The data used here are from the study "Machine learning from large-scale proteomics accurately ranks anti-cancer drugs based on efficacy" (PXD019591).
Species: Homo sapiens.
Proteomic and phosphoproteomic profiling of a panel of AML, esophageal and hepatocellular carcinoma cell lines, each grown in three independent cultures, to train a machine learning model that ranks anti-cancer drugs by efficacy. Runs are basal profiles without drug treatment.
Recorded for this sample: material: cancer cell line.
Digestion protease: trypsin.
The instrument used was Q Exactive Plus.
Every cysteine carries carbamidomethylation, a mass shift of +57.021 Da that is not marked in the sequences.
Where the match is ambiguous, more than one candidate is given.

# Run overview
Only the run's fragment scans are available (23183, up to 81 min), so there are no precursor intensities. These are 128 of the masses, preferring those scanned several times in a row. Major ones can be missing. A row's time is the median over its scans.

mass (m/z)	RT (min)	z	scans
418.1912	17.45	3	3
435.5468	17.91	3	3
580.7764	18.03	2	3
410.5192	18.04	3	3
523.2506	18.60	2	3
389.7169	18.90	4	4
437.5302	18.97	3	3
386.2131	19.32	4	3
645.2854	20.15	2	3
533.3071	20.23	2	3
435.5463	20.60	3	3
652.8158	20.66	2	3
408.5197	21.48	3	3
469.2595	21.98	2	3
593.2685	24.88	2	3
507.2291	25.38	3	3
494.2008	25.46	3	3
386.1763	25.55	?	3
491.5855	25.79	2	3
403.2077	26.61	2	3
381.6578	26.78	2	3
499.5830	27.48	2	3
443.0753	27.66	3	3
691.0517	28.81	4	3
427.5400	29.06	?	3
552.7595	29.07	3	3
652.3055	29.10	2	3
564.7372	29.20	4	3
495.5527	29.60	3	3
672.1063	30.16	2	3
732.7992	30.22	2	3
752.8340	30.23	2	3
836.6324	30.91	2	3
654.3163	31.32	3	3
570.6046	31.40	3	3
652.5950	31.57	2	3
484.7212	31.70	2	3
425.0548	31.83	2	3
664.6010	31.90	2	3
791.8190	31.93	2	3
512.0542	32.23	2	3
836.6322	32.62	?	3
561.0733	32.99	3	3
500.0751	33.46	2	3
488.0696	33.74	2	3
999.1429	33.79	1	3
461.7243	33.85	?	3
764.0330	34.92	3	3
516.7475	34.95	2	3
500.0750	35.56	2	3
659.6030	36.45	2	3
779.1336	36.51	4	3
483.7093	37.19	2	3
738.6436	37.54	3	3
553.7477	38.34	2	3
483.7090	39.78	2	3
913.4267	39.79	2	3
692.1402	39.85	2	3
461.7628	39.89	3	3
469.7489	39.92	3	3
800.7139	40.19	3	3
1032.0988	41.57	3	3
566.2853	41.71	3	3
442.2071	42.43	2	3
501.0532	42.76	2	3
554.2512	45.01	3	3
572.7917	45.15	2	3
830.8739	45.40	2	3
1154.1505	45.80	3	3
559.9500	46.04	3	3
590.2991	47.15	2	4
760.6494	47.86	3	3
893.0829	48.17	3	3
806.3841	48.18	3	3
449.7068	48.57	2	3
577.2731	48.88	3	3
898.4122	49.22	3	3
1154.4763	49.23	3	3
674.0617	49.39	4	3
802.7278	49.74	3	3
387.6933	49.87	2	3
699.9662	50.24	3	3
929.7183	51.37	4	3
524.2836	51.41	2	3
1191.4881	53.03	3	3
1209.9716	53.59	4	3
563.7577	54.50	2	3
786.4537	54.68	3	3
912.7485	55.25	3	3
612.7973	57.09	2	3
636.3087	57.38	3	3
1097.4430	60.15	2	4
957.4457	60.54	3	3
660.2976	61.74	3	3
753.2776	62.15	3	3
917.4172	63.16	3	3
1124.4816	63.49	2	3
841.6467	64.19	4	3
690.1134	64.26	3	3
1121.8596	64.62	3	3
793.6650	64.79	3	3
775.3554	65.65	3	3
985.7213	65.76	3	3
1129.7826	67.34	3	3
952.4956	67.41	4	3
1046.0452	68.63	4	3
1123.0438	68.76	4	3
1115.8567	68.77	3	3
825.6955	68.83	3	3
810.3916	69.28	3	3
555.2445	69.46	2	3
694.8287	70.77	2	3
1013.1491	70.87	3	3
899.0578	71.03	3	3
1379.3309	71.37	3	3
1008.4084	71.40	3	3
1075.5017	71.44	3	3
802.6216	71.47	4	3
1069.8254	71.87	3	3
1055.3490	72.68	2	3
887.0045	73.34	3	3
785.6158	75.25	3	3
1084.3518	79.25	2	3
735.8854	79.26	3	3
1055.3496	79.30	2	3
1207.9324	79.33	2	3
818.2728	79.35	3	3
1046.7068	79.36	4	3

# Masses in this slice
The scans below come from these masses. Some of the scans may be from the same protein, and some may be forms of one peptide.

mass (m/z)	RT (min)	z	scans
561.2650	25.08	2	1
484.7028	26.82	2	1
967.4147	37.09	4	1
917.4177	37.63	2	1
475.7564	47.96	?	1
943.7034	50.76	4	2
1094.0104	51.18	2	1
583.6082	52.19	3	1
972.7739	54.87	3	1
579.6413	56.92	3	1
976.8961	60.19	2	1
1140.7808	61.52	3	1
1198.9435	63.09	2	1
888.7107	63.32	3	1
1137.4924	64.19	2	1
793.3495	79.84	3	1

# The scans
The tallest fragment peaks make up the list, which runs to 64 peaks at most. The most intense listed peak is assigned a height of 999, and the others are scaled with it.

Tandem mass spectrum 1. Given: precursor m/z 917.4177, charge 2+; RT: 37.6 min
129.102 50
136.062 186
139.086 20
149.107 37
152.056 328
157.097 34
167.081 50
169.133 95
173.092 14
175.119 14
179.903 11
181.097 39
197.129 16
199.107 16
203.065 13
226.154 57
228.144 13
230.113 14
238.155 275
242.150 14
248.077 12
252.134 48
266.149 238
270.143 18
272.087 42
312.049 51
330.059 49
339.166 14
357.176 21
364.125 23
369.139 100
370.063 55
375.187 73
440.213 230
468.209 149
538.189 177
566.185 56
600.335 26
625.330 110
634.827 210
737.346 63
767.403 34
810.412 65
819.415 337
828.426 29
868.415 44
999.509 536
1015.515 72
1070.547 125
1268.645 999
Call: SDS(+79.97)PVPTAPTSGGPKPSTA 0.90
Source protein: N(6)-adenosine-methyltransferase catalytic subunit METTL3 (METTL3, Q86U44)
Labelled peaks: 1268.65 = y14 | 999.51 = y11 | 634.83 = y14(2+) | 538.19 = a5 | 468.21 = b5-H3PO4 | 1070.55 = y12 | 369.14 = b4-H3PO4 | 169.13 = PV-CO internal | 375.19 = y4 | 737.35 = b8-H3PO4 | 226.15 = PK internal | 566.19 = b5 | 370.06 = b3 | 252.13 = PTA-H2O internal | 272.09 = b3-H3PO4 | 181.10 = PT-H2O internal | 767.40 = y17-H3PO4(2+) | 600.34 = y6 | 364.13 = S(+79.97)PV internal | 357.18 = y4-H2O | 270.14 = PTA internal | 197.13 = PV internal | 199.11 = PT internal | 173.09 = y2-H2O | 203.07 = b2

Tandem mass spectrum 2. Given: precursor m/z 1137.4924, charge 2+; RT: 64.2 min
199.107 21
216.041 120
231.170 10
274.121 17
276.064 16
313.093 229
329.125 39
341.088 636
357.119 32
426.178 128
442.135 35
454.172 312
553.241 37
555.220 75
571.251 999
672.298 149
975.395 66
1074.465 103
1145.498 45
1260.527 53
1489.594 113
Call: TPAECLLY(+79.97)PLPPS(+79.97)ADDNLK 0.60; none of these 0.40
Source protein: Nuclear pore complex-interacting protein family member A1 (NPIPA1, Q9UND3) (or a close relative), if the peptide is right
Labelled peaks: 672.30 = b6 | 216.04 = immonium Y(ph) | 1489.59 = y12 | 199.11 = b2

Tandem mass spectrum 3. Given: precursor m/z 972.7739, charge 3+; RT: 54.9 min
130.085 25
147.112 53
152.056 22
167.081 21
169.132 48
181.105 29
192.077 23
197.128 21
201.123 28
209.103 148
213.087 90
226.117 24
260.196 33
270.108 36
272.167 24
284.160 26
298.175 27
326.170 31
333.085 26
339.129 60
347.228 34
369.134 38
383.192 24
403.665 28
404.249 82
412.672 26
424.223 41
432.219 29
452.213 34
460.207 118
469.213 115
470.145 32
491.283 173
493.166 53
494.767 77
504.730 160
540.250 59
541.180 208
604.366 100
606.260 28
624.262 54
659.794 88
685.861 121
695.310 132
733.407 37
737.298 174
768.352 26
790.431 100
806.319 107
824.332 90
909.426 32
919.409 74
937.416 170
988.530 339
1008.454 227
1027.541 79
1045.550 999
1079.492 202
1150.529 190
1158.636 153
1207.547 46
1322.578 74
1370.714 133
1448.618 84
Call: AHCGDPVSLAAAGDGS(+79.97)PDIGPTGELSGSLK 0.99
Source protein: FYVE, RhoGEF and PH domain-containing protein 3 (FGD3, Q5JSP0)
Labelled peaks: 1045.55 = y11 | 988.53 = y10 | 1008.45 = b10 | 541.18 = b5 | 1079.49 = b11 | 1150.53 = b12 | 737.30 = b7 | 491.28 = y5 | 937.42 = b9 | 504.73 = b10(2+) | 1158.64 = y12 | 209.10 = b2 | 1370.71 = y14 | 685.86 = y14(2+) | 460.21 = b9-H2O(2+) | 469.21 = b9(2+) | 806.32 = b8-H2O | 604.37 = y6 | 790.43 = y8 | 824.33 = b8 | 213.09 = DP internal | 1448.62 = b16-H3PO4 | 404.25 = y4 | 1027.54 = y11-H2O | 494.77 = y10(2+) | 1322.58 = b14 | 919.41 = y19(2+) | 540.25 = b11(2+) | 493.17 = S(+79.97)PDI internal | 147.11 = y1 | 169.13 = PV-CO internal | 1207.55 = b13 | 369.13 = b3 | 733.41 = y7 | 270.11 = GDP internal | 347.23 = y3 | 260.20 = y2 | 470.15 = HCGD internal | 909.43 = a9 | 326.17 = PDI internal | 201.12 = SL internal | 403.67 = b8-H2O(2+) | 284.16 = PVS internal | 333.09 = CGD internal | 412.67 = b8(2+) | 130.09 = y1-NH3 | 383.19 = PDIG internal | 197.13 = PV internal

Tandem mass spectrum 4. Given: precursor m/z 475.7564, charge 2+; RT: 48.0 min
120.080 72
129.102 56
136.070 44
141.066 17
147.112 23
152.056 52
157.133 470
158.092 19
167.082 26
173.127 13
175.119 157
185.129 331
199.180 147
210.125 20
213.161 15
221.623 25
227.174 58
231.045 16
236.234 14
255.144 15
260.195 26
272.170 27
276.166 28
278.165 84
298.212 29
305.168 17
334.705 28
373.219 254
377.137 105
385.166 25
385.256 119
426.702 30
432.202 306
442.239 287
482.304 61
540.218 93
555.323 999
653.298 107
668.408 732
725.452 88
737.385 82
Call: ALILS(+79.97)PTR 0.95; ALIIS(+79.97)PTR 0.05
I/L variants: identical fragment masses.
Source protein: ATP-dependent RNA helicase DDX54 (DDX54, Q8TDD1) (or a close relative)
Labelled peaks (first sequence): 555.32 = y5-H3PO4 | 668.41 = y6-H3PO4 | 157.13 = a2 | 185.13 = b2 | 442.24 = y4-H3PO4 | 373.22 = y3 | 175.12 = y1 | 199.18 = LI-CO internal | 653.30 = y5 | 540.22 = y4 | 278.17 = y5-H3PO4(2+) | 227.17 = LI internal | 298.21 = b3 | 276.17 = y2 | 334.71 = y6-H3PO4(2+) | 221.62 = y4-H3PO4(2+) | 158.09 = y1-NH3

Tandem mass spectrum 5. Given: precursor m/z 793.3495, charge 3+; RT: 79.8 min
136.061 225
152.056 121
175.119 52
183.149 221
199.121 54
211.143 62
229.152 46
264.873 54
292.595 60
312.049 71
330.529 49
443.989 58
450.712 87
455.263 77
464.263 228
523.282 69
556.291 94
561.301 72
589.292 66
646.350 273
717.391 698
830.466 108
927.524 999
Call: EPT(+79.97)PS(+79.97)IASDIS(+79.97)LPIATQELR 0.25; EPT(+79.97)PSIAS(+79.97)DIS(+79.97)LPIATQELR 0.25; EPT(+79.97)PS(+79.97)IAS(+79.97)DISLPIATQELR 0.20; EPTPS(+79.97)IAS(+79.97)DIS(+79.97)LPIATQELR 0.15; none of these 0.15
Too few site-determining ions to place the modification firmly.
Source protein: Extended synaptotagmin-2 (ESYT2, A0FGR8)
Labelled peaks (first sequence): 927.52 = y8 | 717.39 = y6 | 646.35 = y5 | 464.26 = y8(2+) | 183.15 = LP-CO internal | 830.47 = y7 | 455.26 = y8-H2O(2+) | 211.14 = LP internal | 175.12 = y1

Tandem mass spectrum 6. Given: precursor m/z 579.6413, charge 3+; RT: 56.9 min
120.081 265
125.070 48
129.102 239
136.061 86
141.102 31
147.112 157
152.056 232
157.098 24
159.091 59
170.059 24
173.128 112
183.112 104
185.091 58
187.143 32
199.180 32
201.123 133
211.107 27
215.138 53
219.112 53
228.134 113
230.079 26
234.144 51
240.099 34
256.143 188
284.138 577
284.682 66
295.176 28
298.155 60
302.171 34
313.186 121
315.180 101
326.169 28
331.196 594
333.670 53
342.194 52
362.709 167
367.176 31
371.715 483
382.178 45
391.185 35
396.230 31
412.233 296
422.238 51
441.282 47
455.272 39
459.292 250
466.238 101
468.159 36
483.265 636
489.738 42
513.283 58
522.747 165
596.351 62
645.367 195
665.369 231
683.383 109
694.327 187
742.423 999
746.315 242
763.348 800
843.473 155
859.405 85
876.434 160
Call: ASRPALS(+79.97)LQ(+0.98)ETRKAK 0.25; ASRPALS(+79.97)LQETRKAK as its M+1 isotope 0.25; none of these 0.50
A deamidated peptide is hard to tell from a heavier isotope of the unmodified one.
Source protein: Mitogen-activated protein kinase kinase kinase 2 (MAP3K2, Q9Y2U5), if the peptide is right
Labelled peaks (first sequence): 763.35 = b7 | 483.27 = b5 | 412.23 = b4 | 746.32 = b7-NH3 | 129.10 = y1-H2O | 665.37 = b7-H3PO4 | 876.43 = b8 | 147.11 = y1 | 843.47 = y7-H2O | 201.12 = y2-NH3 | 315.18 = b3 | 466.24 = b5-NH3 | 859.41 = b8-NH3 | 596.35 = b6 | 298.16 = b3-NH3 | 422.24 = y7-H2O(2+) | 382.18 = b7(2+) | 455.27 = a5

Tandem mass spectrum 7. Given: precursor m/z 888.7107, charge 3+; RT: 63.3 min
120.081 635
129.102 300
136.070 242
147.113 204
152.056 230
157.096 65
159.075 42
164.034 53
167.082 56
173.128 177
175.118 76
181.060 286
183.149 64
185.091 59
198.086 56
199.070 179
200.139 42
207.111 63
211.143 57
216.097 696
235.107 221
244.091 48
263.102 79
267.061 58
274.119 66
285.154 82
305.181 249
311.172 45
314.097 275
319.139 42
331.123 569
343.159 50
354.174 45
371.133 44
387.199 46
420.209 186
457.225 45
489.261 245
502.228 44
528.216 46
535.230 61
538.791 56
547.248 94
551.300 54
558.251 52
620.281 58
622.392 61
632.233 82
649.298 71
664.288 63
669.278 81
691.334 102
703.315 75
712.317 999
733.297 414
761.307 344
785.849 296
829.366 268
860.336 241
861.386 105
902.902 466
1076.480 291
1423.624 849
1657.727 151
Call: SQDFGNLFSFPSYSQKS(+79.97)EDDSAK 0.98
Source protein: DNA topoisomerase 2-beta (TOP2B, Q02880)
Labelled peaks: 712.32 = y13-H3PO4(2+) | 1423.62 = y13-H3PO4 | 216.10 = b2 | 120.08 = immonium F | 331.12 = b3 | 902.90 = y16-H3PO4(2+) | 733.30 = y7-H3PO4 | 761.31 = y13(2+) | 129.10 = y1-H2O | 785.85 = y14-H3PO4(2+) | 1076.48 = y10-H3PO4 | 314.10 = b3-NH3 | 829.37 = y15-H3PO4(2+) | 305.18 = y3 | 235.11 = FS internal | 147.11 = y1 | 420.21 = y4 | 199.07 = b2-NH3 | 1657.73 = y15-H3PO4 | 861.39 = y8-H3PO4 | 285.15 = GNL internal | 632.23 = b6-NH3 | 263.10 = DF internal | 157.10 = PS-CO internal | 664.29 = y6 | 207.11 = FS-CO internal | 535.23 = y5 | 185.09 = PS internal | 620.28 = y11-H3PO4(2+) | 167.08 = PS-H2O internal | 198.09 = b2-H2O | 244.09 = QD internal | 200.14 = y2-H2O | 159.08 = SA internal | 319.14 = FGN internal

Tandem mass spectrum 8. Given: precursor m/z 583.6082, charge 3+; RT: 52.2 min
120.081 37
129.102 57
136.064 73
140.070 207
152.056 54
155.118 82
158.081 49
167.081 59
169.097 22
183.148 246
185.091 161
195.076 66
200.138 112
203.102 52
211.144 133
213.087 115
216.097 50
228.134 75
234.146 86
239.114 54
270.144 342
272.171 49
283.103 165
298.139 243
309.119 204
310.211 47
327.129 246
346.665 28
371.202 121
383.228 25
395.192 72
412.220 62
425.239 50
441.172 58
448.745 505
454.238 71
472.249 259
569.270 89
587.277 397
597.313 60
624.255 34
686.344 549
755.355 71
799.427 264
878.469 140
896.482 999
Call: ETNLDS(+79.97)LPLVDTHSK 0.90; ET(+79.97)NLDSLPLVDTHSK 0.05
Too few site-determining ions to place the modification firmly.
Source protein: Vimentin (VIM, P08670)
Labelled peaks (first sequence): 896.48 = y8 | 686.34 = y6 | 448.75 = y8(2+) | 587.28 = y5 | 799.43 = y7 | 472.25 = y4 | 327.13 = b3-H2O | 183.15 = LP-CO internal | 878.47 = y8-H2O | 211.14 = LP internal | 371.20 = y3 | 213.09 = b2-H2O | 200.14 = NL-CO internal | 569.27 = y5-H2O | 234.15 = y2 | 228.13 = NL internal | 755.36 = b7-H3PO4 | 454.24 = y4-H2O | 597.31 = y11-H3PO4(2+) | 441.17 = DTHS internal | 129.10 = y1-H2O | 239.11 = TH internal | 203.10 = a2 | 425.24 = PLVD internal | 216.10 = TN internal | 310.21 = PLV internal

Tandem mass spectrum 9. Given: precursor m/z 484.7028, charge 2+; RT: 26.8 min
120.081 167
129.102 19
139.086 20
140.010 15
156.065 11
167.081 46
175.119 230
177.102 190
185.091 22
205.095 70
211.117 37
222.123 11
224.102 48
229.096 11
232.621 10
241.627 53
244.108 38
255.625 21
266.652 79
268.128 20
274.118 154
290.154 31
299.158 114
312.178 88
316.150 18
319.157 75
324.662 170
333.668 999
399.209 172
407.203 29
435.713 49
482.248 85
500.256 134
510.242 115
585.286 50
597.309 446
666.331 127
Call: GFS(+79.97)PTSHR 0.99
Source protein: General transcription factor 3C polypeptide 2 (GTF3C2, Q8WUA4)
Labelled peaks: 333.67 = y6-H3PO4(2+) | 597.31 = y5 | 175.12 = y1 | 177.10 = a2 | 399.21 = y3 | 120.08 = immonium F | 274.12 = b3-H3PO4 | 500.26 = y4 | 666.33 = y6-H3PO4 | 299.16 = y5(2+) | 312.18 = y2 | 482.25 = y4-H2O | 205.10 = b2 | 241.63 = y4-H2O(2+) | 435.71 = precursor-H3PO4(2+) | 290.15 = y5-H2O(2+) | 407.20 = y7-H3PO4(2+)

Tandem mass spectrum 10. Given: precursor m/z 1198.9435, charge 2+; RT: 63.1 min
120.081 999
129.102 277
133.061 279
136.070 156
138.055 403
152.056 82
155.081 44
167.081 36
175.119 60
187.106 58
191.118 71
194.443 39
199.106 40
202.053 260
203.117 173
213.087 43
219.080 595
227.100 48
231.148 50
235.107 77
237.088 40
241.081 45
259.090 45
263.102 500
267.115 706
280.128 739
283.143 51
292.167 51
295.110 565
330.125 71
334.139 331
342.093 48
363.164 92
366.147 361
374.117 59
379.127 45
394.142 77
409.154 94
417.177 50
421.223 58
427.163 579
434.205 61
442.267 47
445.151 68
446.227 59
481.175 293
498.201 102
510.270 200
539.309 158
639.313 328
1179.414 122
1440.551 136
Call: KYFAES(+79.97)DEEEDDVDFAM(+15.99)FN 0.99
Source protein: DNA topoisomerase 2-beta (TOP2B, Q02880)
Labelled peaks: 120.08 = immonium F | 280.13 = y2 | 267.12 = M(+15.99)F-CO internal | 219.08 = AM(+15.99) internal | 427.16 = y3 | 295.11 = M(+15.99)F internal | 263.10 = y2-NH3 | 366.15 = FAM(+15.99) internal | 334.14 = DFA internal | 639.31 = b5 | 481.18 = y4-NH3 | 133.06 = y1 | 510.27 = b4 | 1440.55 = b12-H3PO4 | 1179.41 = b9 | 498.20 = y4 | 409.15 = y3-H2O | 363.16 = y3-CH4SO | 434.21 = y4-CH4SO | 374.12 = DEE internal | 421.22 = b3-H2O | 292.17 = b2 | 259.09 = EE internal | 241.08 = EE-H2O internal

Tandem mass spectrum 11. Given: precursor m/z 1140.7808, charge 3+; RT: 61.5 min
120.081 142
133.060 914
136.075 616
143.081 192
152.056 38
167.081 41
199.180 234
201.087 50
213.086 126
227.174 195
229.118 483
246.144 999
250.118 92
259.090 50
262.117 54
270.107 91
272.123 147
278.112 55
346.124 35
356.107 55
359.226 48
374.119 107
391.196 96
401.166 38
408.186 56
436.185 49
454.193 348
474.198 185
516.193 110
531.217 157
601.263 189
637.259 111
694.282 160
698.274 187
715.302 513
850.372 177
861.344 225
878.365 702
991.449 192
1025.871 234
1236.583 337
Call: AAEEDETQNQHDDSSSDSGT(+79.97)PSGPDFNYILN 0.20; AAEEDETQNQHDDS(+79.97)SSDSGTPSGPDFNYILN 0.15; AAEEDETQNQHDDSSSDS(+79.97)GTPSGPDFNYILN 0.15; AAEEDETQNQHDDSS(+79.97)SDSGTPSGPDFNYILN 0.15; none of these 0.35
Too few site-determining ions to place the modification firmly.
Source protein: DNA topoisomerase 2-beta (TOP2B, Q02880), if the peptide is right
Labelled peaks (first sequence): 246.14 = y2 | 133.06 = y1 | 136.08 = immonium Y | 229.12 = y2-NH3 | 454.19 = PSGPD internal | 1236.58 = y11 | 199.18 = IL-CO internal | 227.17 = IL internal | 143.08 = b2 | 601.26 = PSGPDF internal | 474.20 = PDFN internal | 272.12 = b3 | 120.08 = immonium F | 213.09 = PD internal | 637.26 = PDFNY internal | 516.19 = b5 | 374.12 = EED internal | 391.20 = NYI internal | 250.12 = NY-CO internal | 270.11 = GPD internal | 278.11 = NY internal | 356.11 = EED-H2O internal | 262.12 = FN internal | 259.09 = EE internal | 201.09 = AE internal | 359.23 = y3 | 401.17 = b4 | 346.12 = DET internal

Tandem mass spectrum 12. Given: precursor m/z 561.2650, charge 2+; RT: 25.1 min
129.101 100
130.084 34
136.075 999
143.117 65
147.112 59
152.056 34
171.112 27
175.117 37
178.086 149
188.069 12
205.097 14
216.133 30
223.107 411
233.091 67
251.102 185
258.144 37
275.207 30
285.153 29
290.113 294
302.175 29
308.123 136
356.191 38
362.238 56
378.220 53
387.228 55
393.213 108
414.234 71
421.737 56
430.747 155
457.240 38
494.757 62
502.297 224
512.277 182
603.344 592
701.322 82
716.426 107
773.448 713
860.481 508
Call: YSGLTAS(+79.97)SKK 0.95
Source protein: Uncharacterized protein KIAA1143 (KIAA1143, Q96AT1)
Labelled peaks: 136.08 = immonium Y | 773.45 = y8-H3PO4 | 603.34 = y6-H3PO4 | 860.48 = y9-H3PO4 | 223.11 = a2 | 290.11 = b3-H2O | 502.30 = y5-H3PO4 | 251.10 = b2 | 512.28 = precursor-H3PO4(2+) | 430.75 = y9-H3PO4(2+) | 308.12 = b3 | 716.43 = y7-H3PO4 | 129.10 = y1-H2O | 701.32 = y6 | 233.09 = b2-H2O | 143.12 = GL-CO internal | 147.11 = y1 | 362.24 = y3 | 387.23 = y8-H3PO4(2+) | 258.14 = SGL internal | 130.08 = y1-NH3 | 275.21 = y2 | 216.13 = SK internal | 302.18 = y6-H3PO4(2+) | 171.11 = GL internal

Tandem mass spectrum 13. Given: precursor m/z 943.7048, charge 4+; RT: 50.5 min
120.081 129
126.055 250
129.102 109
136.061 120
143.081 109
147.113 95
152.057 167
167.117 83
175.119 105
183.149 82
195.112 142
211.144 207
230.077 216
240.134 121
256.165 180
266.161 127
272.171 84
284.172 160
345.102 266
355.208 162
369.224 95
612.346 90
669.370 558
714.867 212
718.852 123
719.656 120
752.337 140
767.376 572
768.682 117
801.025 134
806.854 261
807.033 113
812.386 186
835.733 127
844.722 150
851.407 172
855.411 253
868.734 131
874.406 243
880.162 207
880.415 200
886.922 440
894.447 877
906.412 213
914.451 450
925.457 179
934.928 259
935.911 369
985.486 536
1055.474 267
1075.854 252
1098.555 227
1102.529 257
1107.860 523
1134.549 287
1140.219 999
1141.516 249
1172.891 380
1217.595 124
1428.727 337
Call: AAIPPPVYEEQDRPRS(+79.97)PTGPSNSFLANMGGTVAHK 0.50; AAIPPPVYEEQDRPRSPT(+79.97)GPSNSFLANMGGTVAHK 0.15; AAIPPPVYEEQDRPRSPTGPSNS(+79.97)FLANMGGTVAHK 0.10; AAIPPPVYEEQDRPRSPTGPS(+79.97)NSFLANMGGTVAHK 0.10; none of these 0.15
Too few site-determining ions to place the modification firmly.
Source protein: Splicing factor 45 (RBM17, Q96I25)
Labelled peaks (first sequence): 767.38 = y15(2+) | 669.37 = y7 | 985.49 = y10 | 914.45 = y9 | 1172.89 = y32(3+) | 934.93 = b16-H2O(2+) | 256.17 = b3 | 355.21 = y3 | 284.17 = y2 | 120.08 = immonium F | 266.16 = y2-H2O | 143.08 = b2 | 129.10 = y1-H2O | 147.11 = y1 | 612.35 = y6

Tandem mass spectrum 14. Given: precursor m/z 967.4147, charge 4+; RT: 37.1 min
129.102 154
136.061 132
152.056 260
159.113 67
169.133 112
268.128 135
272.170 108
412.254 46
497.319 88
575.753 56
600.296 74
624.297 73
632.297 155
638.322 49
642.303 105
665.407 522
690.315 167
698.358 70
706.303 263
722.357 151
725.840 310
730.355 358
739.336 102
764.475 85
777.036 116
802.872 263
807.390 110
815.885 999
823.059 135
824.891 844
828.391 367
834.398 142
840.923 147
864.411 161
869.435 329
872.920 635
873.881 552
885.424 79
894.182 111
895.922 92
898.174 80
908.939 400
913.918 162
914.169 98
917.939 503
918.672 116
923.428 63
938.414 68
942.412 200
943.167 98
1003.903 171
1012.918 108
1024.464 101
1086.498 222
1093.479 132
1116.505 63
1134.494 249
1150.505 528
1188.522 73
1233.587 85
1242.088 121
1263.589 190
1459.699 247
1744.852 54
Call: KTS(+79.97)IKSHMS(+79.97)GS(+79.97)PGPGGSNTAPSTPVIGGSDKPGM(+15.99)EEK 0.20; KTS(+79.97)IKS(+79.97)HMSGS(+79.97)PGPGGSNTAPSTPVIGGSDKPGM(+15.99)EEK 0.15; KT(+79.97)SIKSHMS(+79.97)GS(+79.97)PGPGGSNTAPSTPVIGGSDKPGM(+15.99)EEK 0.15; KTSIKS(+79.97)HMS(+79.97)GS(+79.97)PGPGGSNTAPSTPVIGGSDKPGM(+15.99)EEK 0.10; none of these 0.40
Too few site-determining ions to place the modification firmly.
Source protein: Extended synaptotagmin-2 (ESYT2, A0FGR8), if the peptide is right
Labelled peaks (first sequence): 815.89 = y16-NH3(2+) | 872.92 = y17(2+) | 1150.51 = y11 | 828.39 = y26(3+) | 730.36 = y14(2+) | 706.30 = y6 | 1459.70 = y14 | 1086.50 = y11-CH4SO | 1263.59 = y12 | 864.41 = y17-NH3(2+) | 632.30 = y12(2+) | 129.10 = y1-H2O | 840.92 = y17-CH4SO(2+) | 834.40 = y7 | 1093.48 = y10 | 1242.09 = y26(2+) | 777.04 = y24(3+) | 1012.92 = b20-H3PO4(2+) | 642.30 = y6-CH4SO | 1233.59 = y26-NH3(2+) | 885.42 = y8-CH4SO | 600.30 = y12-CH4SO(2+) | 698.36 = y14-CH4SO(2+) | 1116.51 = y23(2+) | 575.75 = y11(2+) | 1744.85 = y17 | 638.32 = b5 | 412.25 = b4-H3PO4

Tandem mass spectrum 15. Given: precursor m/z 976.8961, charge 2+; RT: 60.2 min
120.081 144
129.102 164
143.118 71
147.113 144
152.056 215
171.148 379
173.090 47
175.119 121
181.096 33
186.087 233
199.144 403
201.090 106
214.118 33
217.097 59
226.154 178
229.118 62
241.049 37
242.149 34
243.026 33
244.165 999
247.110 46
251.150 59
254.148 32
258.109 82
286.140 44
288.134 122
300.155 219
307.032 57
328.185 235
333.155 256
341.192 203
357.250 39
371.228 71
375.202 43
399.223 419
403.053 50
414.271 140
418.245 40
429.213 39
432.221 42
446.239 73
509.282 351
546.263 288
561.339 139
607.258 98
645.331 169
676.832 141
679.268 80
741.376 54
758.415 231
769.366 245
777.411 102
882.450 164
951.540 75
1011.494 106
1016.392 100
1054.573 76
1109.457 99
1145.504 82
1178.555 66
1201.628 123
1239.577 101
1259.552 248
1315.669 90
Call: VVEAVNS(+79.97)DS(+79.97)DSEFGIPK 0.95
Source protein: DNA topoisomerase 2-beta (TOP2B, Q02880)
Labelled peaks: 244.17 = y2 | 399.22 = b4 | 199.14 = b2 | 171.15 = a2 | 328.19 = b3 | 300.16 = VEA internal | 226.15 = y2-H2O | 129.10 = y1-H2O | 120.08 = immonium F | 147.11 = y1 | 414.27 = y4 | 561.34 = y5 | 777.41 = y7 | 679.27 = y12-H3PO4(2+) | 371.23 = a4 | 357.25 = y3

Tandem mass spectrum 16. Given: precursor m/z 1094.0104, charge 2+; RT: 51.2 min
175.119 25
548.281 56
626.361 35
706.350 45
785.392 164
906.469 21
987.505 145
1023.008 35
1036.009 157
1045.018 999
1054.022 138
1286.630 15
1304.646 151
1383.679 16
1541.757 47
Call: DYIRPAS(+79.97)PATETVPAFSER 0.90
Source protein: Staphylococcal nuclease domain-containing protein 1 (SND1, Q7KZF4)
Labelled peaks: 1045.02 = precursor-H3PO4(2+) | 785.39 = b7-H3PO4 | 1304.65 = y12 | 987.51 = y18-H3PO4(2+) | 548.28 = b4 | 1541.76 = y15-H3PO4 | 706.35 = y6 | 175.12 = y1 | 906.47 = y8 | 1383.68 = b13-H3PO4 | 1286.63 = y12-H2O

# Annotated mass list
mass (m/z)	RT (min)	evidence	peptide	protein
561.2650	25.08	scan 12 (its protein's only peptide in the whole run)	YSGLTAS(+79.97)SKK	KIAA1143 (rests on one peptide)
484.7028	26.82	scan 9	GFS(+79.97)PTSHR	GTF3C2
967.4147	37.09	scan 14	KTS(+79.97)IKSHMS(+79.97)GS(+79.97)PGPGGSNTAPSTPVIGGSDKPGM(+15.99)EEK (only a guess)	ESYT2, if the peptide is right
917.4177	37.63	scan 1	SDS(+79.97)PVPTAPTSGGPKPSTA	METTL3
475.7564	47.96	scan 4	ALILS(+79.97)PTR	DDX54 (or a close relative)
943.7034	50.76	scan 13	AAIPPPVYEEQDRPRS(+79.97)PTGPSNSFLANMGGTVAHK (site uncertain)	RBM17
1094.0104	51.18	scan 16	DYIRPAS(+79.97)PATETVPAFSER	SND1
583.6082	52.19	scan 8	ETNLDS(+79.97)LPLVDTHSK (site uncertain)	VIM
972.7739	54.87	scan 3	AHCGDPVSLAAAGDGS(+79.97)PDIGPTGELSGSLK	FGD3
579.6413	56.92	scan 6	ASRPALS(+79.97)LQ(+0.98)ETRKAK (only a guess)	MAP3K2, if the peptide is right
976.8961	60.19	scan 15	VVEAVNS(+79.97)DS(+79.97)DSEFGIPK	TOP2B
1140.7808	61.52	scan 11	AAEEDETQNQHDDSSSDSGT(+79.97)PSGPDFNYILN (only a guess)	TOP2B, if the peptide is right
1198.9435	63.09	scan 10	KYFAES(+79.97)DEEEDDVDFAM(+15.99)FN	TOP2B
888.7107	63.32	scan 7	SQDFGNLFSFPSYSQKS(+79.97)EDDSAK	TOP2B
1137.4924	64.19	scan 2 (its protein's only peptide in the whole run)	TPAECLLY(+79.97)PLPPS(+79.97)ADDNLK (uncertain)	NPIPA1 (or a close relative), if the peptide is right (rests on one peptide)
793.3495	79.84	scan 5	EPT(+79.97)PS(+79.97)IASDIS(+79.97)LPIATQELR (site uncertain)	ESYT2

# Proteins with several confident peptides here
- Scans 7, 10 and 15: 3 peptides of DNA topoisomerase 2-beta (TOP2B, Q02880). These scans cover residues 1441-1463, 1516-1532 and 1608-1626 of its 1626 residues. Scan 11 may belong here too.